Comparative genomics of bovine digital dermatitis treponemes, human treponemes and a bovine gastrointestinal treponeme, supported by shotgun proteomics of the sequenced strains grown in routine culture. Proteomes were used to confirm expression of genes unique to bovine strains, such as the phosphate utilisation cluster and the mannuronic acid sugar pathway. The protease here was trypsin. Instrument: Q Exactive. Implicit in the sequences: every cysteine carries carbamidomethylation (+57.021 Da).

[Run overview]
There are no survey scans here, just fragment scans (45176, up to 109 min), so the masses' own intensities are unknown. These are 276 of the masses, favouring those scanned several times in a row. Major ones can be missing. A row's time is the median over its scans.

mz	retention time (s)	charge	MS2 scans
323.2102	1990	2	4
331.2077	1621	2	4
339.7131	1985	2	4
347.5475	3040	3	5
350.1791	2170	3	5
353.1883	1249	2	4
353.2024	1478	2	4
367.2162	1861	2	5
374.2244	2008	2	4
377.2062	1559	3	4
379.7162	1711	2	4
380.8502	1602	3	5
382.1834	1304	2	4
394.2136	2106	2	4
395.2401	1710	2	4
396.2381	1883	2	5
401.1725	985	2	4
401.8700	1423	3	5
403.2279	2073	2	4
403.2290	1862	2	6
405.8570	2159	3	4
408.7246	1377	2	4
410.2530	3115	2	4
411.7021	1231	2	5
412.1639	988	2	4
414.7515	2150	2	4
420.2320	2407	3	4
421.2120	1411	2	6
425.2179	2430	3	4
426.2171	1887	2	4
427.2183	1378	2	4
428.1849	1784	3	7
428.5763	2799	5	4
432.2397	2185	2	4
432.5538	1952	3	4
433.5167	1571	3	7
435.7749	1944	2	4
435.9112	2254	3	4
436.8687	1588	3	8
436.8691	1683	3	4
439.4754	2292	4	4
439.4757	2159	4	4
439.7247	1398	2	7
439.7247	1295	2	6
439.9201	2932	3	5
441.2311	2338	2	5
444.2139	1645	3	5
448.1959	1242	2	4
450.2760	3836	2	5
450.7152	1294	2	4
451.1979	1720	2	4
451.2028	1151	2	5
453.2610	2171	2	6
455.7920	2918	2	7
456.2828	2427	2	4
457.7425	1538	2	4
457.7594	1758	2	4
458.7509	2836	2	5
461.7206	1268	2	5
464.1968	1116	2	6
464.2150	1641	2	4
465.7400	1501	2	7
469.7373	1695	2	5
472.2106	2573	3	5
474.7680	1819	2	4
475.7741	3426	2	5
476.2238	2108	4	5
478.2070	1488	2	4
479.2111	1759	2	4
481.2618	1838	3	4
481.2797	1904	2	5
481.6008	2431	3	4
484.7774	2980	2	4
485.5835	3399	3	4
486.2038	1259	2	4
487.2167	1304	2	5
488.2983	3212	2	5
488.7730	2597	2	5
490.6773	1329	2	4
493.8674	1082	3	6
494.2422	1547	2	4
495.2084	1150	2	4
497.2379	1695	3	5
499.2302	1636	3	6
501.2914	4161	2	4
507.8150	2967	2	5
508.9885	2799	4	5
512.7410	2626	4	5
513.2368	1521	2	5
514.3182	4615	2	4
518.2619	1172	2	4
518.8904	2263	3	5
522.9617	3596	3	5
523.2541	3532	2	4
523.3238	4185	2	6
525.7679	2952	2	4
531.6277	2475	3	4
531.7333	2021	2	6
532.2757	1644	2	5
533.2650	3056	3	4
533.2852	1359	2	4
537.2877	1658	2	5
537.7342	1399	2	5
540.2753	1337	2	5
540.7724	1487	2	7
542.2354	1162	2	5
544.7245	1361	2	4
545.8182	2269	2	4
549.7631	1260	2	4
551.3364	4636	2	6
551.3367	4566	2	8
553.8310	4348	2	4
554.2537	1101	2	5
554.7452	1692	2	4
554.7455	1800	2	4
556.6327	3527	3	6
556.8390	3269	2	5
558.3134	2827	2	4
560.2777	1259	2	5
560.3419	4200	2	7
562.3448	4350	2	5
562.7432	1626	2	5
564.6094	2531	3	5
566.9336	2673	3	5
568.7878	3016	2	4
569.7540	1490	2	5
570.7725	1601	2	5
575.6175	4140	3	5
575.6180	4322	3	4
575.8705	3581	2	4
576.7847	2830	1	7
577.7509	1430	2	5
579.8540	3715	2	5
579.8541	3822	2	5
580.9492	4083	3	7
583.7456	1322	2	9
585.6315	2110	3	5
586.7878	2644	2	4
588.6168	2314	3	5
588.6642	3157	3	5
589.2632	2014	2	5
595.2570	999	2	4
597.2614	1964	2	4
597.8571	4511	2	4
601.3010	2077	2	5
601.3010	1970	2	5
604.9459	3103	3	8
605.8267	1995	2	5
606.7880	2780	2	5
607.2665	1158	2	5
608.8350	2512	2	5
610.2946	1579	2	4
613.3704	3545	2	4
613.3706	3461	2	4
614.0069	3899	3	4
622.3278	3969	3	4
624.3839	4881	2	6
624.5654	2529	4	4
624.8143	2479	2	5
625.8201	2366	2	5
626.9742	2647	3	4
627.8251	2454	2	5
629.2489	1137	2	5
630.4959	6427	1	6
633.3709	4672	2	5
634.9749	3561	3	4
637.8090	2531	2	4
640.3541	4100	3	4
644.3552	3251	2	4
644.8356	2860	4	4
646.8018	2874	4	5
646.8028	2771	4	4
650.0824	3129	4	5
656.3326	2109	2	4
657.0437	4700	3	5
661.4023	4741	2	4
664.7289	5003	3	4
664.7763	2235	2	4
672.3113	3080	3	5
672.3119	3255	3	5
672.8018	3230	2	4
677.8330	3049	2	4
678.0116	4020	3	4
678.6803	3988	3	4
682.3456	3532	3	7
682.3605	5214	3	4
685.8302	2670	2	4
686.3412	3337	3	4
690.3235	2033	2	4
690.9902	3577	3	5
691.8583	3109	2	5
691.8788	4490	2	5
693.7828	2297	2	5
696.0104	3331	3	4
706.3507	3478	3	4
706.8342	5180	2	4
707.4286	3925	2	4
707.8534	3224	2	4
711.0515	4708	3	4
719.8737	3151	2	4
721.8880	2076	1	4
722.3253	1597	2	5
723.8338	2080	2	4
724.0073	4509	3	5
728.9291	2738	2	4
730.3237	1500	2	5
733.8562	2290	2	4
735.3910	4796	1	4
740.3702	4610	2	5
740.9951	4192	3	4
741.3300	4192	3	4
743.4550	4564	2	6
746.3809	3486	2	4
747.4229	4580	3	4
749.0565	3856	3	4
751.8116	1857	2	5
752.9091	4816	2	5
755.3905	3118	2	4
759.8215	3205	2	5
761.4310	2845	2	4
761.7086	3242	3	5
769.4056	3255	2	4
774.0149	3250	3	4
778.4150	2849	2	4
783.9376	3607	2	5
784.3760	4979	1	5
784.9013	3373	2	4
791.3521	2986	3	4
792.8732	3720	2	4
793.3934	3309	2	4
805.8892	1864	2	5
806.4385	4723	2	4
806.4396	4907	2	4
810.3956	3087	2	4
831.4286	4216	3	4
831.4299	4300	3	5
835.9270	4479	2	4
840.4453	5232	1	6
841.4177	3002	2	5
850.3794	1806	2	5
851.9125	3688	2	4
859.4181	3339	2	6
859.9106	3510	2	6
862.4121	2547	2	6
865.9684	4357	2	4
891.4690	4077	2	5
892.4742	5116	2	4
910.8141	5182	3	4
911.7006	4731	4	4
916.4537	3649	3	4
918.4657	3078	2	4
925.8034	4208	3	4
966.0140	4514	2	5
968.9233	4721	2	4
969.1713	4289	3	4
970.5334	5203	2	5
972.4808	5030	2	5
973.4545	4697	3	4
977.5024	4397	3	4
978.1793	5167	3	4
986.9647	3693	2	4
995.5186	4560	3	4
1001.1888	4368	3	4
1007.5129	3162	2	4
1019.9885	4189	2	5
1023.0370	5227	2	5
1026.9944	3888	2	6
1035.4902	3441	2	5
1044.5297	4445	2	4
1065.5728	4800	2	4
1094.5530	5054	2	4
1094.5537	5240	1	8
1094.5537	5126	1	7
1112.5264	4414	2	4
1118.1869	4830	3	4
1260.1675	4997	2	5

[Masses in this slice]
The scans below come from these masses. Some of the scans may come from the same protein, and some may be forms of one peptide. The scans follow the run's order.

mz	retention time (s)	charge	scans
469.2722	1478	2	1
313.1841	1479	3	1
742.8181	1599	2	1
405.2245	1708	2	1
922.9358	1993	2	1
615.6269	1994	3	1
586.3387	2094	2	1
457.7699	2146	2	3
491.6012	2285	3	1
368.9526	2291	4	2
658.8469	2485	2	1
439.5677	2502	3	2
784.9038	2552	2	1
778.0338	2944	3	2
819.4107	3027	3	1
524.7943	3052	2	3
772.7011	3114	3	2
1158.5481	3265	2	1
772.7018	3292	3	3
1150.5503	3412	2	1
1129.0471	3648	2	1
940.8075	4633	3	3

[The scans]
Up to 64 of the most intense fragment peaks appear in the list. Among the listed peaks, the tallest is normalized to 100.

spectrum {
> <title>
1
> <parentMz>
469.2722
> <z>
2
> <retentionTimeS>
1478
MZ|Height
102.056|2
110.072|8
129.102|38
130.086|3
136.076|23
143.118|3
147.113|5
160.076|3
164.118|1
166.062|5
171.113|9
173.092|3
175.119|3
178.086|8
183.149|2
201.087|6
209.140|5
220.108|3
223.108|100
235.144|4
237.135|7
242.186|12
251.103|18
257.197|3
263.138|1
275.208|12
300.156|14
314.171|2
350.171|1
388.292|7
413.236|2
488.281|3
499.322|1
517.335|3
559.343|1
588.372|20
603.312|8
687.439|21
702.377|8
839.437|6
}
ID: SYVAELKK
Reliability: confident
Source protein: Pyruvate ferredoxin/flavodoxin oxidoreductase (TPE_0803, S6A867, Treponema pedis)
Fragment assignments:
223.108: a2
129.102: y1-H2O
136.076: imm(Y)
687.439: y6
588.372: y5
251.103: b2
300.156: internal VAE
275.208: y2
242.186: internal LK
171.113: internal VA
388.292: y3
201.087: internal AE
147.113: y1
235.144: internal YV-CO
130.086: y1-NH3
517.335: y4
257.197: y2-H2O
143.118: internal VA-CO
173.092: internal AE-CO
314.171: internal AEL
102.056: imm(E)
499.322: y4-H2O
263.138: internal YV
350.171: b3
Likely co-fragmented peptide: VHVDEALR, charge 2, m/z 469.76; its peaks: y1 175.119, b2 237.135, y4 488.281, y5 603.312, y6 702.377, y7 839.437

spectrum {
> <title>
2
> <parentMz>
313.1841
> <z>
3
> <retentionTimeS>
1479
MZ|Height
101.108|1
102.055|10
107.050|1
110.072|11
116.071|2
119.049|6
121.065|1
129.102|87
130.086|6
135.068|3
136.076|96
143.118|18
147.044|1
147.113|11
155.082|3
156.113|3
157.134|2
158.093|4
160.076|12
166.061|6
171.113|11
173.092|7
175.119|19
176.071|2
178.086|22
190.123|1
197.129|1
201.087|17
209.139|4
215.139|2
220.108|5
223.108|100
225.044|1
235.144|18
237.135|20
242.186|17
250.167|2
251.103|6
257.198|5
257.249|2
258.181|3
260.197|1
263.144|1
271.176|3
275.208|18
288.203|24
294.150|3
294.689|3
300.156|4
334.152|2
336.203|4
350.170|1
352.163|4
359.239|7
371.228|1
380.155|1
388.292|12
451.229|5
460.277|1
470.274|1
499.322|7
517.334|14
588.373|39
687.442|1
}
Same neutral mass as scan 1, in a different charge state and at about the same time. The peaks in common include scan 1's b2, b3, y1, y2, y3, y4, y5 and y6.
ID: SYVAELKK
Reliability: confident
Source protein: Pyruvate ferredoxin/flavodoxin oxidoreductase (TPE_0803, S6A867, Treponema pedis)
Fragment assignments:
223.108: a2
136.076: imm(Y)
129.102: y1-H2O
588.373: y5
275.208: y2
143.118: internal VA-CO
242.186: internal LK
201.087: internal AE
517.334: y4
388.292: y3
147.113: y1
171.113: internal VA
102.055: imm(E)
499.322: y4-H2O
173.092: internal AE-CO
130.086: y1-NH3
251.103: b2
257.198: y2-H2O
300.156: internal VAE
258.181: y2-NH3
294.689: y5^2+
250.167: y4-H2O^2+
371.228: internal ELK
687.442: y6
101.108: imm(K)
350.170: b3

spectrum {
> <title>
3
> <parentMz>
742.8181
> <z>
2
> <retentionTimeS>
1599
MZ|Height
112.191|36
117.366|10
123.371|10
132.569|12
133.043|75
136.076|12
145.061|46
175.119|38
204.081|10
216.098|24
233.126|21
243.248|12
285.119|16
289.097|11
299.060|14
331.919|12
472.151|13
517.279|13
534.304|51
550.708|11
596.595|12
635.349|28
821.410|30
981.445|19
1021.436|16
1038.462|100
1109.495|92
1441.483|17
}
ID: SGACAGCGETPYVR
Reliability: confident
Source protein: Pyruvate ferredoxin/flavodoxin oxidoreductase (TPE_0803, S6A867, Treponema pedis)
Fragment assignments:
1038.462: y9
1109.495: y10
133.043: imm(C(cam))
534.304: y4
145.061: b2
175.119: y1
821.410: y7
635.349: y5
216.098: b3
981.445: y8
1021.436: y9-NH3
517.279: y4-NH3
136.076: imm(Y)
289.097: internal GAC

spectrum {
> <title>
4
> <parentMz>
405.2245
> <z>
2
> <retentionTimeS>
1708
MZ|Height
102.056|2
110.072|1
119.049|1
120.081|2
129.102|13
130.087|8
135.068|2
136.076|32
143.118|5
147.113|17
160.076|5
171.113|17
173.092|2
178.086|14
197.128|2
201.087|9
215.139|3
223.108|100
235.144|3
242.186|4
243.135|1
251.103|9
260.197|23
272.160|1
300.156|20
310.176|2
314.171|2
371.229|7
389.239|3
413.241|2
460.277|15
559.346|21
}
Relative to scan 1, the neutral mass is about 128.10 Da lighter. Recurring here: scan 1's b2 and y1. Moved by the same mass: scan 1's y3 to 260.197 (y2 here), y4 to 389.239 (y3 here), y5 to 460.277 (y4 here), y6 to 559.346 (y5 here).
ID: SYVAELK
Reliability: confident
Source protein: Pyruvate ferredoxin/flavodoxin oxidoreductase (TPE_0803, S6A867, Treponema pedis)
Fragment assignments:
223.108: a2
136.076: imm(Y)
260.197: y2
559.346: y5
300.156: internal VAE
171.113: internal VA
147.113: y1
460.277: y4
129.102: y1-H2O
201.087: internal AE
251.103: b2
130.087: y1-NH3
371.229: y3-H2O
143.118: internal VA-CO
242.186: y2-H2O
389.239: y3
215.139: internal EL-CO
102.056: imm(E)
173.092: internal AE-CO
314.171: internal AEL
413.241: internal VAEL
243.135: internal EL

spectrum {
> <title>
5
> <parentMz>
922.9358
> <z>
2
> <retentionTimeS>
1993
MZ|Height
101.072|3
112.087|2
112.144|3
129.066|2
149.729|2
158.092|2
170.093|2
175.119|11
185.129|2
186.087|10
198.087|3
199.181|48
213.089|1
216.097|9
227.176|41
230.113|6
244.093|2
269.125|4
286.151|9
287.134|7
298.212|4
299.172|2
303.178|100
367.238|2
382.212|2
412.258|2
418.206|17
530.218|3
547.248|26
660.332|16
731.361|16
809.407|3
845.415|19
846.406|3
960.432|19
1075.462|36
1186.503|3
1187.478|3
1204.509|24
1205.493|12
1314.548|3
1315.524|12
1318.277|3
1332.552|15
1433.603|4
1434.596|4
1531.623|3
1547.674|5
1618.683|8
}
ID: ILANTQEDDNAIEDQR
Reliability: confident
Source protein: Pyruvate ferredoxin/flavodoxin oxidoreductase (TPE_0803, S6A867, Treponema pedis)
Fragment assignments:
303.178: y2
199.181: a2
227.176: b2
1075.462: y9
547.248: y4
1204.509: y10
960.432: y8
845.415: y7
418.206: y3
660.332: y5
731.361: y6
1332.552: y11
1315.524: y11-NH3
175.119: y1
186.087: internal AN
286.151: y2-NH3
216.097: internal NT
1618.683: y14
287.134: internal ANT
230.113: internal TQ
1547.674: y13
298.212: b3
1434.596: y12 isotope
1433.603: y12
269.125: internal ANT-H2O
1187.478: y10-NH3
101.072: imm(Q)
1314.548: y11-H2O
1186.503: y10-H2O
530.218: y4-NH3
198.087: internal NT-H2O
244.093: internal DQ
185.129: internal LA
299.172: internal LAN
158.092: y1-NH3
412.258: b4
112.087: imm(R-NH3)

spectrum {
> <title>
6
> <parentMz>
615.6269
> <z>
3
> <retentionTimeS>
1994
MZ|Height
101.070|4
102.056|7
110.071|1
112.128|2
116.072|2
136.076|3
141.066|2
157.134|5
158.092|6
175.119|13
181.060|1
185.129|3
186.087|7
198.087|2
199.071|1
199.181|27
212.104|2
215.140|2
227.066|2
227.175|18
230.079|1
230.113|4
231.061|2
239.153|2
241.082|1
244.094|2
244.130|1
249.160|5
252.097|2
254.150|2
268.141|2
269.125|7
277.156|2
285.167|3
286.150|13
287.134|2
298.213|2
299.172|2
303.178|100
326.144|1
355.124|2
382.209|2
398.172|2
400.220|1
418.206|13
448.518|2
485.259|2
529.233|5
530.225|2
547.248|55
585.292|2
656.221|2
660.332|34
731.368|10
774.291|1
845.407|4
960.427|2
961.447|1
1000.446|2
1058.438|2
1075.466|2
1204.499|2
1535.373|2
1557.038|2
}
The same neutral mass as scan 5, in a different charge state and at about the same time. Recurring here: scan 5's y2, y3, y4, y5, y6, y7, y9 and y10.
ID: ILANTQEDDNAIEDQR
Reliability: confident
Source protein: Pyruvate ferredoxin/flavodoxin oxidoreductase (TPE_0803, S6A867, Treponema pedis)
Fragment assignments:
303.178: y2
547.248: y4
660.332: y5
199.181: a2
227.175: b2
418.206: y3
286.150: y2-NH3
175.119: y1
731.368: y6
186.087: internal AN
102.056: imm(E)
269.125: internal ANT-H2O
158.092: y1-NH3
157.134: internal LA-CO
529.233: y4-H2O
101.070: imm(Q)
230.113: internal TQ
845.407: y7
285.167: y2-H2O
185.129: internal LA
299.172: internal LAN
212.104: internal TQ-H2O
244.094: internal DQ
1075.466: y9
1204.499: y10
287.134: internal ANT
231.061: internal DD
298.213: b3
1058.438: y9-NH3
530.225: y4-NH3
400.220: internal LANT
230.079: internal DN

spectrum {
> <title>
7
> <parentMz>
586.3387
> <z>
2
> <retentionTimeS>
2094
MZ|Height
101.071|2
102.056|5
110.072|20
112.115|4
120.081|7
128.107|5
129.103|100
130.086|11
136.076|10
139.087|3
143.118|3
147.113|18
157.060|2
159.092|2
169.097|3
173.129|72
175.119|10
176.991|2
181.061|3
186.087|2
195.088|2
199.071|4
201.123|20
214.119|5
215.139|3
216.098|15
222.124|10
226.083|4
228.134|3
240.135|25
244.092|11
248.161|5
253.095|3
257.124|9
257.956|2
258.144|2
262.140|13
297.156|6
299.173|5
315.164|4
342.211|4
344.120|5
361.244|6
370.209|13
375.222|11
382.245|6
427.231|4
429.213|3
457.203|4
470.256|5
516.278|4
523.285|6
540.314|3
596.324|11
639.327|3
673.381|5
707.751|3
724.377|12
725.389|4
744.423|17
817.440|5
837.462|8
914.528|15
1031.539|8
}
ID: EKGIAANIIDK
Reliability: confident
Source protein: Pyruvate ferredoxin/flavodoxin oxidoreductase (TPE_0803, S6A867, Treponema pedis)
Fragment assignments:
129.103: y1-H2O
240.135: b2-H2O
147.113: y1
744.423: y7
914.528: y9
262.140: y2
370.209: internal IAAN
130.086: y1-NH3
375.222: y3
257.124: internal AAN
297.156: b3-H2O
102.056: a1
673.381: y6
299.173: internal ANI
315.164: b3
258.144: b2

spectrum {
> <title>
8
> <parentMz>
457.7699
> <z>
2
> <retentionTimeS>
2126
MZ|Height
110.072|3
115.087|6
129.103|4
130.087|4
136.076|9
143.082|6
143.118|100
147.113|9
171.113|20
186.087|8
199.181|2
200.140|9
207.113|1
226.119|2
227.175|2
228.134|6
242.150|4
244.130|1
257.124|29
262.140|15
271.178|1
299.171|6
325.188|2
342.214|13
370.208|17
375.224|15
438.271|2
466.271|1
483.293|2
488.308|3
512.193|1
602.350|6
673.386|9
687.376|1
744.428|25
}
Relative to scan 7, this peptide measures about 257.14 Da lighter. Shared peaks include that scan's y1, y2, y3, y6 and y7.
ID: GIAANIIDK
Reliability: confident
Source protein: Pyruvate ferredoxin/flavodoxin oxidoreductase (TPE_0803, S6A867, Treponema pedis)
Fragment assignments:
143.118: a2
257.124: internal AAN
744.428: y7
171.113: b2
370.208: internal IAAN
375.224: y3
262.140: y2
200.140: internal NI-CO
673.386: y6
147.113: y1
186.087: internal AN
228.134: internal NI
299.171: internal ANI
143.082: internal AA
115.087: internal AA-CO
602.350: y5
129.103: y1-H2O
242.150: b3
130.087: y1-NH3
488.308: y4
199.181: internal II-CO
227.175: internal II
244.130: y2-H2O

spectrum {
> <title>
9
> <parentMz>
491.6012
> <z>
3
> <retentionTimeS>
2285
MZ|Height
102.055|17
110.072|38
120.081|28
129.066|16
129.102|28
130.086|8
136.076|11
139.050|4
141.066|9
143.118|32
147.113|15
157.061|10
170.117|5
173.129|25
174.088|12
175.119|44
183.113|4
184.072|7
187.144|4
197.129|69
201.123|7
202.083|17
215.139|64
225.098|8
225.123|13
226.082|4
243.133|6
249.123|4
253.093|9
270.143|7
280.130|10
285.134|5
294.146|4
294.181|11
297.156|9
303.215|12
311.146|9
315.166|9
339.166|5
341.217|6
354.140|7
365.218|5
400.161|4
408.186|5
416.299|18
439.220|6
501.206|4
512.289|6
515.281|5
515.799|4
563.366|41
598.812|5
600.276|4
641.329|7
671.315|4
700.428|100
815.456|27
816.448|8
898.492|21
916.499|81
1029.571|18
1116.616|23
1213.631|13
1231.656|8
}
ID: ELNSLTDHFIKR
Reliability: confident
Source protein: Pyruvate ferredoxin/flavodoxin oxidoreductase (TPE_0803, S6A867, Treponema pedis)
Fragment assignments:
700.428: y5
916.499: y7
215.139: a2
175.119: y1
563.366: y4
110.072: imm(H)
120.081: imm(F)
815.456: y6
173.129: internal SL-CO
1116.616: y9
898.492: y7-H2O
416.299: y3
1029.571: y8
202.083: internal NS
102.055: a1
1213.631: y10-NH3
225.123: b2-H2O
303.215: y2
174.088: internal NS-CO
297.156: internal LNS-H2O
315.166: internal LNS
253.093: internal DH
225.098: internal DH-CO
641.329: b11-NH3^2+
201.123: internal SL
354.140: internal TDH
184.072: internal NS-H2O
243.133: b2
339.166: b3-H2O
285.134: internal HF
183.113: internal SL-H2O
501.206: internal TDHF
400.161: internal DHF

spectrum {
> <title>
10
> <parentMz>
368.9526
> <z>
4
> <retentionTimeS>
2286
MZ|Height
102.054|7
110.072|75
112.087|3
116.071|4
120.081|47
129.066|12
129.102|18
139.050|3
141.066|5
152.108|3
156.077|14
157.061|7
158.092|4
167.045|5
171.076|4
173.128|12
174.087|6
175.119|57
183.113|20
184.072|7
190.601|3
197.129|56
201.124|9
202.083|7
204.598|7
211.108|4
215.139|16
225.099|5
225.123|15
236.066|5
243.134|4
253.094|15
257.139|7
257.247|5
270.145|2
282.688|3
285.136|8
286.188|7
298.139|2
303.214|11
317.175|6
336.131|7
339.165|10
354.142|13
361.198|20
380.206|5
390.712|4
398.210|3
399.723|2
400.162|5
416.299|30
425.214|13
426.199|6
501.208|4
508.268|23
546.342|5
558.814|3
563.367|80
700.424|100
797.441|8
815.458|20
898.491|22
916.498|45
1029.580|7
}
The same neutral mass as scan 9, in a different charge state and at about the same time. Shared peaks include that scan's y1, y2, y3, y4, y5, y6, y7 and y8.
ID: ELNSLTDHFIKR
Reliability: confident
Source protein: Pyruvate ferredoxin/flavodoxin oxidoreductase (TPE_0803, S6A867, Treponema pedis)
Fragment assignments:
700.424: y5
563.367: y4
110.072: imm(H)
175.119: y1
120.081: imm(F)
916.498: y7
416.299: y3
898.491: y7-H2O
183.113: internal SL-H2O
815.458: y6
215.139: a2
253.094: internal DH
225.123: b2-H2O
354.142: internal TDH
173.128: internal SL-CO
303.214: y2
339.165: b3-H2O
201.124: internal SL
797.441: y6-H2O
285.136: internal HF
202.083: internal NS
336.131: internal TDH-H2O
1029.580: y8
286.188: y2-NH3
102.054: a1
184.072: internal NS-H2O
257.139: internal HF-CO
426.199: b4-H2O
174.087: internal NS-CO
225.099: internal DH-CO
546.342: y4-NH3
400.162: internal DHF
243.134: b2
501.208: internal TDHF
158.092: y1-NH3
112.087: imm(R-NH3)
558.814: y9^2+
152.108: y2^2+
399.723: y6-NH3^2+

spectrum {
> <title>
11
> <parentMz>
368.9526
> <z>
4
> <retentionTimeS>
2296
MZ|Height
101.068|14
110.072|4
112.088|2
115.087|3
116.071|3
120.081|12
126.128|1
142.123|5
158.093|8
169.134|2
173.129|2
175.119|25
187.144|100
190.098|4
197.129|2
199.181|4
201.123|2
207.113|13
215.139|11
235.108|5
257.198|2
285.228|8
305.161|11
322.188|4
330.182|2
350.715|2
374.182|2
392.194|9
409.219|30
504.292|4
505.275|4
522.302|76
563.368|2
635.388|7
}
ID: ELNSLTDHFIKR
Reliability: fairly confident
Source protein: Pyruvate ferredoxin/flavodoxin oxidoreductase (TPE_0803, S6A867, Treponema pedis)
Fragment assignments:
175.119: y1
120.081: imm(F)
215.139: a2
158.093: y1-NH3
110.072: imm(H)
112.088: imm(R-NH3)
563.368: y4
350.715: y5^2+

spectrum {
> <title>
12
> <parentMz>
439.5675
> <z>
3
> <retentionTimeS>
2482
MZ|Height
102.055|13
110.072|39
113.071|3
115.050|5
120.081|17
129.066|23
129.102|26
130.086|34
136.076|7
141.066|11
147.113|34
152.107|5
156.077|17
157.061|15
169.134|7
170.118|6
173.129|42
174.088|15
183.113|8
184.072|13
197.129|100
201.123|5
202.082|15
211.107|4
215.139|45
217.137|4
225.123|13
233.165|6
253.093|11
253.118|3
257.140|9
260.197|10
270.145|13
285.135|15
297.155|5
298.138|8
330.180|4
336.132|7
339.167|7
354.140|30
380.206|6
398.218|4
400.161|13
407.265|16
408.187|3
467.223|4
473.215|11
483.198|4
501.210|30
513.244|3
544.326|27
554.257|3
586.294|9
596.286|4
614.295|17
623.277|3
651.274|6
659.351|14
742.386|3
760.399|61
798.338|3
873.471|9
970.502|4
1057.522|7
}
Compared with scan 10, the neutral mass is about 156.10 Da lighter. Shifted by that mass: that scan's y2 to 147.113 (y1 here), y3 to 260.197 (y2 here), y4 to 407.265 (y3 here), y5 to 544.326 (y4 here), y6 to 659.351 (y5 here).
ID: ELNSLTDHFIK
Reliability: confident
Source protein: Pyruvate ferredoxin/flavodoxin oxidoreductase (TPE_0803, S6A867, Treponema pedis)
Fragment assignments:
760.399: y6
215.139: a2
110.072: imm(H)
147.113: y1
130.086: y1-NH3
354.140: internal TDH
501.210: internal TDHF
544.326: y4
129.102: y1-H2O
120.081: imm(F)
407.265: y3
659.351: y5
400.161: internal DHF
225.123: b2-H2O
102.055: a1
260.197: y2
339.167: b3-H2O
336.132: internal TDH-H2O
1057.522: y9-NH3
398.218: internal HFI
330.180: y5^2+
467.223: internal LTDH
513.244: internal DHFI
742.386: y6-H2O

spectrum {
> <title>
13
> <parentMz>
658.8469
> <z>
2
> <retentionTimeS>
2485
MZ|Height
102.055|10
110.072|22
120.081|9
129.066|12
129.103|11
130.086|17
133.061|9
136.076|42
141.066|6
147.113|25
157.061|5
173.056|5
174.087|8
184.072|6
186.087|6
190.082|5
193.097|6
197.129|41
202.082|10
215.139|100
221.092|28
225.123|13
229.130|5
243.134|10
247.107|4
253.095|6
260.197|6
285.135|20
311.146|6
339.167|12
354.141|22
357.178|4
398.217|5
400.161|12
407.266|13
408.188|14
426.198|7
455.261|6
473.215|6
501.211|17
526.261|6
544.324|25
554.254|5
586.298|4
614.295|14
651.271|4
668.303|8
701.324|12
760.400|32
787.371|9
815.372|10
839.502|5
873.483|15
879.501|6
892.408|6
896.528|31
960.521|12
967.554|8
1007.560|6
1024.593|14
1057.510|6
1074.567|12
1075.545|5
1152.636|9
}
Same neutral mass as scan 12, in a different charge state and at about the same time. Shared peaks include scan 12's y1, y2, y3, y4 and y6.
ID: ELNSLTDHFIK
Reliability: confident
Source protein: Pyruvate ferredoxin/flavodoxin oxidoreductase (TPE_0803, S6A867, Treponema pedis)
Fragment assignments:
215.139: a2
760.400: y6
147.113: y1
544.324: y4
354.141: internal TDH
110.072: imm(H)
285.135: internal HF
501.211: internal TDHF
130.086: y1-NH3
873.483: y7
225.123: b2-H2O
407.266: y3
960.521: y8
339.167: b3-H2O
400.161: internal DHF
1074.567: y9
129.103: y1-H2O
243.134: b2
102.055: a1
202.082: internal NS
120.081: imm(F)
174.087: internal NS-CO
426.198: b4-H2O
892.408: b8-H2O
260.197: y2
253.095: internal DH
184.072: internal NS-H2O
398.217: internal HFI
357.178: b3

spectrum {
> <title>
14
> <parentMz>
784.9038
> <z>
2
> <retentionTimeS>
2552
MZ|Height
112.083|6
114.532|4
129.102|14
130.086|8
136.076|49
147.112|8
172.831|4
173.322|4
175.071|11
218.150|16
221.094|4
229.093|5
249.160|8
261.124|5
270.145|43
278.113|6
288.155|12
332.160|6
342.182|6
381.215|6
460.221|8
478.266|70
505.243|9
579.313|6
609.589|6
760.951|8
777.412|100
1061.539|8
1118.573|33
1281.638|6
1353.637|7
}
ID: SSIYGGNLPTTPYAK
Reliability: confident
Source protein: Pyruvate ferredoxin/flavodoxin oxidoreductase (TPE_0803, S6A867, Treponema pedis)
Fragment assignments:
777.412: y7
478.266: y4
136.076: imm(Y)
270.145: b3-H2O
1118.573: y11
218.150: y2
129.102: y1-H2O
288.155: b3
175.071: b2
147.112: y1
130.086: y1-NH3
1281.638: y12
332.160: internal PYA
579.313: y5
381.215: y3
278.113: internal YGG
229.093: internal GGN
261.124: internal PY
221.094: internal YG

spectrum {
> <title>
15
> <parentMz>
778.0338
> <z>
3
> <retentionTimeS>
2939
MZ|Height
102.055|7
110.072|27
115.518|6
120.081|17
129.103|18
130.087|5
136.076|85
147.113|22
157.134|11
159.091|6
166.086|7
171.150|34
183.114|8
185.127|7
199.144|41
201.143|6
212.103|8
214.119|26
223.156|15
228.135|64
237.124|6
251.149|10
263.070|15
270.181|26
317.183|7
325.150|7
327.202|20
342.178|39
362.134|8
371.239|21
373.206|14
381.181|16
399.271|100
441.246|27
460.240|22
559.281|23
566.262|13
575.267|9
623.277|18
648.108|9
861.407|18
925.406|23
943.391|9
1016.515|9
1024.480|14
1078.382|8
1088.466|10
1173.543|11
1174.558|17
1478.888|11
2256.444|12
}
ID: NINVLVM[+15.9949]DTEVYSNTGGQM[+15.9949]SK
Reliability: confident
Source protein: Pyruvate ferredoxin/flavodoxin oxidoreductase (TPE_0803, S6A867, Treponema pedis)
Fragment assignments:
136.076: imm(Y)
228.135: b2
342.178: b3
441.246: b4
925.406: y9
559.281: y6-CH4SO
147.113: y1
327.202: internal INV
129.103: y1-H2O
861.407: y9-CH4SO
623.277: y6
381.181: y3
566.262: y5
1088.466: y10
1016.515: b9
317.183: y3-CH4SO
102.055: imm(E)
325.150: b3-NH3
130.087: y1-NH3
Likely co-fragmented peptide: VVAINEELLDSPEK, charge 2, m/z 778.42; its peaks: b2 199.144, b3 270.181, y3 373.206, y4 460.240, y5 575.267

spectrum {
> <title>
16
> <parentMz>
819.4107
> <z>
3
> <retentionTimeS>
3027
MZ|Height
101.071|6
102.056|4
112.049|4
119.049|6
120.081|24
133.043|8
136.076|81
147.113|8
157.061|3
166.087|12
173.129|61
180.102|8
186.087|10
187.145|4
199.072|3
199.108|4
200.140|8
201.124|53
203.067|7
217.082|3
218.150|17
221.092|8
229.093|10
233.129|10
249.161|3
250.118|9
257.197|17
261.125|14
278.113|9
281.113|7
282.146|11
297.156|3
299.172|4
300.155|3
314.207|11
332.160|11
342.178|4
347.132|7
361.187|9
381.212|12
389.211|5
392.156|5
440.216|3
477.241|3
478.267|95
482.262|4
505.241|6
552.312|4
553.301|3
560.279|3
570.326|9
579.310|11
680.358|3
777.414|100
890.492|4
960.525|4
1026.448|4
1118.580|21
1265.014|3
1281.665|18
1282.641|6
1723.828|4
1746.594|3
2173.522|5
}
Against scan 14, this peptide measures about 887.42 Da heavier. Recurring here: scan 14's y1, y2, y3, y4, y5, y7, y11 and y12.
ID: TVIANATGCSSIYGGNLPTTPYAK
Reliability: confident
Source protein: Pyruvate ferredoxin/flavodoxin oxidoreductase (TPE_0803, S6A867, Treponema pedis)
Fragment assignments:
777.414: y7
478.267: y4
136.076: imm(Y)
173.129: a2
201.124: b2
1118.580: y11
1281.665: y12
218.150: y2
261.125: internal PY
381.212: y3
579.310: y5
332.160: internal PYA
314.207: b3
282.146: internal PTT-H2O
229.093: internal GGN
233.129: internal PY-CO
186.087: internal AN
278.113: internal YGG
570.326: b6
221.092: internal YG
133.043: imm(C(cam))
200.140: y2-H2O
147.113: y1
392.156: internal YGGN
389.211: y7^2+
299.172: internal IAN
482.262: b5-NH3
199.108: internal PT
890.492: y8
342.178: internal GGNL
552.312: b6-H2O
553.301: b6-NH3
680.358: y6
300.155: internal PTT

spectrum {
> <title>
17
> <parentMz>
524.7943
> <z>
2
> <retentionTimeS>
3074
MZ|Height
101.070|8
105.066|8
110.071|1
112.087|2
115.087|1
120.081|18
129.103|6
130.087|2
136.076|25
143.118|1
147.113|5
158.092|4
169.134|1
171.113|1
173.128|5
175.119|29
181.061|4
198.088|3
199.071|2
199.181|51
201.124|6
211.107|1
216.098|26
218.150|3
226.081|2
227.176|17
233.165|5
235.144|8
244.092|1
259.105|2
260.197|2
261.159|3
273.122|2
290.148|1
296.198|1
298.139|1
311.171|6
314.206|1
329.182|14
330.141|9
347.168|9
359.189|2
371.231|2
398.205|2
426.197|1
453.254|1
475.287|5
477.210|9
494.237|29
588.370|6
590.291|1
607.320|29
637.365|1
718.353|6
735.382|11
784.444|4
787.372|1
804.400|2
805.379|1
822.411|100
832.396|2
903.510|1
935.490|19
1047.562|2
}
ID: LLSQLFGDR
Reliability: confident
Source protein: Pyruvate ferredoxin/flavodoxin oxidoreductase (TPE_0803, S6A867, Treponema pedis)
Fragment assignments:
822.411: y7
199.181: a2
175.119: y1
494.237: y4
607.320: y5
216.098: internal SQ
935.490: y8
120.081: imm(F)
227.176: b2
329.182: internal LSQ
735.382: y6
330.141: y3-NH3
347.168: y3
477.210: y4-NH3
101.070: imm(Q)
718.353: y6-NH3
311.171: internal LSQ-H2O
201.124: internal LS
173.128: internal LS-CO
233.165: internal LF-CO
158.092: y1-NH3
198.088: internal SQ-H2O
261.159: internal LF
359.189: y6-H2O^2+
273.122: y2-NH3
804.400: y7-H2O
112.087: imm(R-NH3)
290.148: y2
590.291: y5-NH3
805.379: y7-NH3
314.206: b3
296.198: b3-H2O

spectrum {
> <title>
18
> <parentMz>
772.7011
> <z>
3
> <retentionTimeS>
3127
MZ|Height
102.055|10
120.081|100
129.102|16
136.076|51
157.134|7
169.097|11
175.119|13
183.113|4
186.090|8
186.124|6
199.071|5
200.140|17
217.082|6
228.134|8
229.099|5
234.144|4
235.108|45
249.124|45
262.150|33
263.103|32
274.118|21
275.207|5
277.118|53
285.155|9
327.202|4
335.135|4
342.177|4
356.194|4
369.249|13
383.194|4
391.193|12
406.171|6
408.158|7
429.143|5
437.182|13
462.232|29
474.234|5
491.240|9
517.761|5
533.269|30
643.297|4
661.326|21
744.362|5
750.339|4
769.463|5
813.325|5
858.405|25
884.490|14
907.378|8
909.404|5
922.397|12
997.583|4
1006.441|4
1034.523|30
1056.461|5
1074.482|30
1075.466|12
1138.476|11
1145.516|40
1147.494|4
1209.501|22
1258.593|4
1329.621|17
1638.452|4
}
Compared with scan 15, this peptide measures about 16.00 Da lighter. The peaks in common include scan 15's b2 and b3. Shifted by that mass: that scan's y9 to 909.404.
ID: NINVLVM[+15.9949]DTEVYSNTGGQMSK
Reliability: tentative
Also possible: NINVLVMDTEVYSNTGGQM[+15.9949]SK - doubtful
Localization is not certain.
Source protein: Pyruvate ferredoxin/flavodoxin oxidoreductase (TPE_0803, S6A867, Treponema pedis), if the peptide is right
Fragment assignments (top candidate):
136.076: imm(Y)
200.140: a2
129.102: y1-H2O
102.055: imm(E)
228.134: b2
909.404: y9
234.144: y2
342.177: b3
Likely co-fragmented peptide: FEMAYNGIAIASENM[+15.9949]QAAESR, charge 3, m/z 773.69; its peaks: y1 175.119, y2 262.150, b2 277.118, y3 391.193, b3 408.158, y4 462.232, y5 533.269, y6 661.326, b7 813.325, y10 1138.476

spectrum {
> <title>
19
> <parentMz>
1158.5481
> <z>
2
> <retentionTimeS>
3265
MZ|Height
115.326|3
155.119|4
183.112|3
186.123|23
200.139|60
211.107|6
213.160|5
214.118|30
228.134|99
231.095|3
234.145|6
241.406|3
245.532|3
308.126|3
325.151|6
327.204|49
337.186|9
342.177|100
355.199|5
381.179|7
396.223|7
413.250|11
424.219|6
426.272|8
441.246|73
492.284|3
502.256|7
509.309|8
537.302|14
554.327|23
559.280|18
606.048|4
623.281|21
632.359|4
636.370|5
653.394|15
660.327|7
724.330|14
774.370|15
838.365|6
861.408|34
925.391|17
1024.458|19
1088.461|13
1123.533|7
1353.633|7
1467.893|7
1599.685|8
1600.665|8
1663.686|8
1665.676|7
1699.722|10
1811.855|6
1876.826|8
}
Compared with scan 15, this peptide measures about 16.00 Da lighter. Shared peaks include that scan's b2, b3, b4, y3, y6, y9 and y10.
ID: NINVLVMDTEVYSNTGGQM[+15.9949]SK
Reliability: confident
Source protein: Pyruvate ferredoxin/flavodoxin oxidoreductase (TPE_0803, S6A867, Treponema pedis)
Fragment assignments:
342.177: b3
228.134: b2
441.246: b4
200.139: a2
327.204: internal INV
861.408: y9-CH4SO
214.118: internal NV
186.123: internal NV-CO
554.327: b5
623.281: y6
559.280: y6-CH4SO
925.391: y9
774.370: y8-CH4SO
653.394: b6
537.302: b5-NH3
724.330: y7
1088.461: y10
413.250: a4
1663.686: y15
1599.685: y15-CH4SO
426.272: internal NVLV
660.327: y7-CH4SO
1123.533: y11-CH4SO
381.179: y3
424.219: b4-NH3
838.365: y8
234.145: y2
325.151: b3-NH3
211.107: b2-NH3
213.160: internal VL
636.370: b6-NH3
231.095: internal TE

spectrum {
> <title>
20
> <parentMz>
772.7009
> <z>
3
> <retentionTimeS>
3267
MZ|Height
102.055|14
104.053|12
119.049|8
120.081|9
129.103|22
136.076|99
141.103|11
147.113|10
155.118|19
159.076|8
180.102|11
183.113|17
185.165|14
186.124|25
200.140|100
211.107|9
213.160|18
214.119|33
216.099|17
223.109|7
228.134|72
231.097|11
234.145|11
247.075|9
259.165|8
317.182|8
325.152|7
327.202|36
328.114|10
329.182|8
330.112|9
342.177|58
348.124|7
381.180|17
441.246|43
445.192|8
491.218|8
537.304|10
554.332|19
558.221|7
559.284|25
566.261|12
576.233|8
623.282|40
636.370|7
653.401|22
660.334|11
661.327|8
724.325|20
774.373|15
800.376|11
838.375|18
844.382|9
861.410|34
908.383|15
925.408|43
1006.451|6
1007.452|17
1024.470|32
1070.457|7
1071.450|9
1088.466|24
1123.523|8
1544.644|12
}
Same neutral mass as scan 19, at another charge and at about the same time. The peaks in common include that scan's b6, y2, y3, y6, y7, y8, y9 and y10.
ID: NINVLVMDTEVYSNTGGQM[+15.9949]SK
Reliability: confident
Source protein: Pyruvate ferredoxin/flavodoxin oxidoreductase (TPE_0803, S6A867, Treponema pedis)
Fragment assignments:
200.140: a2
136.076: imm(Y)
228.134: b2
342.177: b3
925.408: y9
441.246: b4
623.282: y6
327.202: internal INV
861.410: y9-CH4SO
214.119: internal NV
1024.470: y10-CH4SO
559.284: y6-CH4SO
186.124: internal NV-CO
1088.466: y10
129.103: y1-H2O
653.401: b6
724.325: y7
554.332: b5
838.375: y8
213.160: internal VL
381.180: y3
216.099: internal NT
908.383: y9-NH3
774.373: y8-CH4SO
102.055: imm(E)
185.165: internal VL-CO
104.053: imm(M)
566.261: y5
660.334: y7-CH4SO
231.097: internal TE
234.145: y2
147.113: y1
537.304: b5-NH3
330.112: internal MDT-H2O
1071.450: y10-NH3
211.107: b2-NH3
247.075: internal MD
317.182: y3-CH4SO
445.192: internal DTEV
159.076: internal TG
325.152: b3-NH3
636.370: b6-NH3
348.124: internal MDT
1070.457: y10-H2O

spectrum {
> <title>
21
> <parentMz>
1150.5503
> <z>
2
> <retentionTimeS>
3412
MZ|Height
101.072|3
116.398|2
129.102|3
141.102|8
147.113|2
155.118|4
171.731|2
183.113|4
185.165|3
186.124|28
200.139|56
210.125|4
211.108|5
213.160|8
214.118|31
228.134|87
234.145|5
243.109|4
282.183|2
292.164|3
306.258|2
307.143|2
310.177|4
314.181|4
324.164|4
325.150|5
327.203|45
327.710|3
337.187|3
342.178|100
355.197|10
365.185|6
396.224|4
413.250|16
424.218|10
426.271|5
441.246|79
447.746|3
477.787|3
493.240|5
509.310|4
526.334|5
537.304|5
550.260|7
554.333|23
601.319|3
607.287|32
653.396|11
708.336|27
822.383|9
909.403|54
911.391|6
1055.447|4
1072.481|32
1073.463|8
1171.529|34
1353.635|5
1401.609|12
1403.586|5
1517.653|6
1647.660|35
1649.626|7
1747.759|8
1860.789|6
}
Relative to scan 20, this peptide measures about 15.99 Da lighter. The peaks in common include that scan's b2, b3, b4, b5, b6, y1 and y2. Moved by the same mass: that scan's y3 to 365.185, y5 to 550.260, y6 to 607.287, y7 to 708.336, y8 to 822.383.
ID: NINVLVMDTEVYSNTGGQMSK
Reliability: confident
Source protein: Pyruvate ferredoxin/flavodoxin oxidoreductase (TPE_0803, S6A867, Treponema pedis)
Fragment assignments:
342.178: b3
228.134: b2
441.246: b4
200.139: a2
909.403: y9
327.203: internal INV
1171.529: y11
1072.481: y10
607.287: y6
214.118: internal NV
186.124: internal NV-CO
708.336: y7
554.333: b5
413.250: a4
1401.609: y13
653.396: b6
424.218: b4-NH3
822.383: y8
213.160: internal VL
550.260: y5
365.185: y3
537.304: b5-NH3
493.240: y4
234.145: y2
426.271: internal NVLV
325.150: b3-NH3
526.334: a5
211.108: b2-NH3
1055.447: y10-NH3
243.109: internal GGQ
210.125: b2-H2O
324.164: b3-H2O
314.181: a3
129.102: y1-H2O
185.165: internal VL-CO
101.072: imm(Q)
147.113: y1

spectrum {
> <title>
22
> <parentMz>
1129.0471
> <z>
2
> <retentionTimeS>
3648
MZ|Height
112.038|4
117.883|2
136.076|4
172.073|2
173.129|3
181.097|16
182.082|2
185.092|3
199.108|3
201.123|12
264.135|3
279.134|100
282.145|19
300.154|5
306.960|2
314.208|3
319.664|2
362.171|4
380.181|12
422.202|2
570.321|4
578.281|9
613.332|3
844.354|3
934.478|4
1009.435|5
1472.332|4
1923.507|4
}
Compared with scan 16, this peptide measures about 199.13 Da lighter. The peaks in common include that scan's b2, b3 and b6. Shifted by that mass: scan 16's y3 to 182.082 (y1 here), y4 to 279.134 (y2 here), y5 to 380.181 (y3 here), y7 to 578.281 (y5 here).
ID: TVIANATGCSSIYGGNLPTTPY
Reliability: fairly confident
Source protein: Pyruvate ferredoxin/flavodoxin oxidoreductase (TPE_0803, S6A867, Treponema pedis)
Fragment assignments:
279.134: y2
282.145: internal PTT-H2O
181.097: internal PT-H2O
201.123: b2
380.181: y3
578.281: y5
300.154: internal PTT
362.171: y3-H2O
136.076: imm(Y)
570.321: b6
173.129: a2
199.108: internal PT
314.208: b3
182.082: y1
172.073: internal GN

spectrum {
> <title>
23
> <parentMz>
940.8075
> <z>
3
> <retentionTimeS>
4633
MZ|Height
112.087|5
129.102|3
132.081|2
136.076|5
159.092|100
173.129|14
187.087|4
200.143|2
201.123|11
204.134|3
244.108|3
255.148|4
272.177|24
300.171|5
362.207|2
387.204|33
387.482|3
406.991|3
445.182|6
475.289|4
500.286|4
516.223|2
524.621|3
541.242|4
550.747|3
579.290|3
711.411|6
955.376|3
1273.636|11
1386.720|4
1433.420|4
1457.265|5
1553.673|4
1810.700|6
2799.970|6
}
ID: SIWILGGDGWAYDIGYGGLDHVLASGK
Reliability: fairly confident
Source protein: Pyruvate ferredoxin/flavodoxin oxidoreductase (TPE_0803, S6A867, Treponema pedis)
Fragment assignments:
159.092: imm(W)
387.204: b3
272.177: internal IW-CO
173.129: a2
1273.636: y13
201.123: b2
711.411: y7
136.076: imm(Y)
300.171: internal IW
475.289: y5
1386.720: y14
500.286: b4
204.134: y2
244.108: internal GW
129.102: y1-H2O
362.207: y4

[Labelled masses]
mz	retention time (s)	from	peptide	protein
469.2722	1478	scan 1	SYVAELKK	Pyruvate ferredoxin/flavodoxin oxidoreductase (S6A867)
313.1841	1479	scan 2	SYVAELKK	Pyruvate ferredoxin/flavodoxin oxidoreductase (S6A867)
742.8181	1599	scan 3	SGACAGCGETPYVR	Pyruvate ferredoxin/flavodoxin oxidoreductase (S6A867)
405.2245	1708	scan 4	SYVAELK	Pyruvate ferredoxin/flavodoxin oxidoreductase (S6A867)
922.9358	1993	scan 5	ILANTQEDDNAIEDQR	Pyruvate ferredoxin/flavodoxin oxidoreductase (S6A867)
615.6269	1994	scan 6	ILANTQEDDNAIEDQR	Pyruvate ferredoxin/flavodoxin oxidoreductase (S6A867)
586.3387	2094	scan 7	EKGIAANIIDK	Pyruvate ferredoxin/flavodoxin oxidoreductase (S6A867)
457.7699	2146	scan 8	GIAANIIDK	Pyruvate ferredoxin/flavodoxin oxidoreductase (S6A867)
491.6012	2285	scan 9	ELNSLTDHFIKR	Pyruvate ferredoxin/flavodoxin oxidoreductase (S6A867)
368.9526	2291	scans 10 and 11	ELNSLTDHFIKR	Pyruvate ferredoxin/flavodoxin oxidoreductase (S6A867)
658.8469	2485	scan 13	ELNSLTDHFIK	Pyruvate ferredoxin/flavodoxin oxidoreductase (S6A867)
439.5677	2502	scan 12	ELNSLTDHFIK	Pyruvate ferredoxin/flavodoxin oxidoreductase (S6A867)
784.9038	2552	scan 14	SSIYGGNLPTTPYAK	Pyruvate ferredoxin/flavodoxin oxidoreductase (S6A867)
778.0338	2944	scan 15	NINVLVM[+15.9949]DTEVYSNTGGQM[+15.9949]SK	Pyruvate ferredoxin/flavodoxin oxidoreductase (S6A867)
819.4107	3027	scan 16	TVIANATGCSSIYGGNLPTTPYAK	Pyruvate ferredoxin/flavodoxin oxidoreductase (S6A867)
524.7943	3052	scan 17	LLSQLFGDR	Pyruvate ferredoxin/flavodoxin oxidoreductase (S6A867)
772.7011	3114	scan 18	NINVLVM[+15.9949]DTEVYSNTGGQMSK (uncertain)	Pyruvate ferredoxin/flavodoxin oxidoreductase (S6A867), if the peptide is right
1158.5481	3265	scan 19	NINVLVMDTEVYSNTGGQM[+15.9949]SK	Pyruvate ferredoxin/flavodoxin oxidoreductase (S6A867)
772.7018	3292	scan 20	NINVLVMDTEVYSNTGGQM[+15.9949]SK	Pyruvate ferredoxin/flavodoxin oxidoreductase (S6A867)
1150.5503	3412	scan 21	NINVLVMDTEVYSNTGGQMSK	Pyruvate ferredoxin/flavodoxin oxidoreductase (S6A867)
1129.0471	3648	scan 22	TVIANATGCSSIYGGNLPTTPY	Pyruvate ferredoxin/flavodoxin oxidoreductase (S6A867)
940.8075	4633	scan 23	SIWILGGDGWAYDIGYGGLDHVLASGK	Pyruvate ferredoxin/flavodoxin oxidoreductase (S6A867)

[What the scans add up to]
- Scans 1, 2, 3, 4, 5, 6, 7, 8, 9, 10, 11, 12, 13, 14, 15, 16, 17, 19, 20, 21, 22 and 23: 14 peptides of Pyruvate ferredoxin/flavodoxin oxidoreductase (TPE_0803, S6A867, Treponema pedis). These scans cover residues 817-863, 907-941 and 953-1012 of its 1178 residues. Scan 18 may belong here too.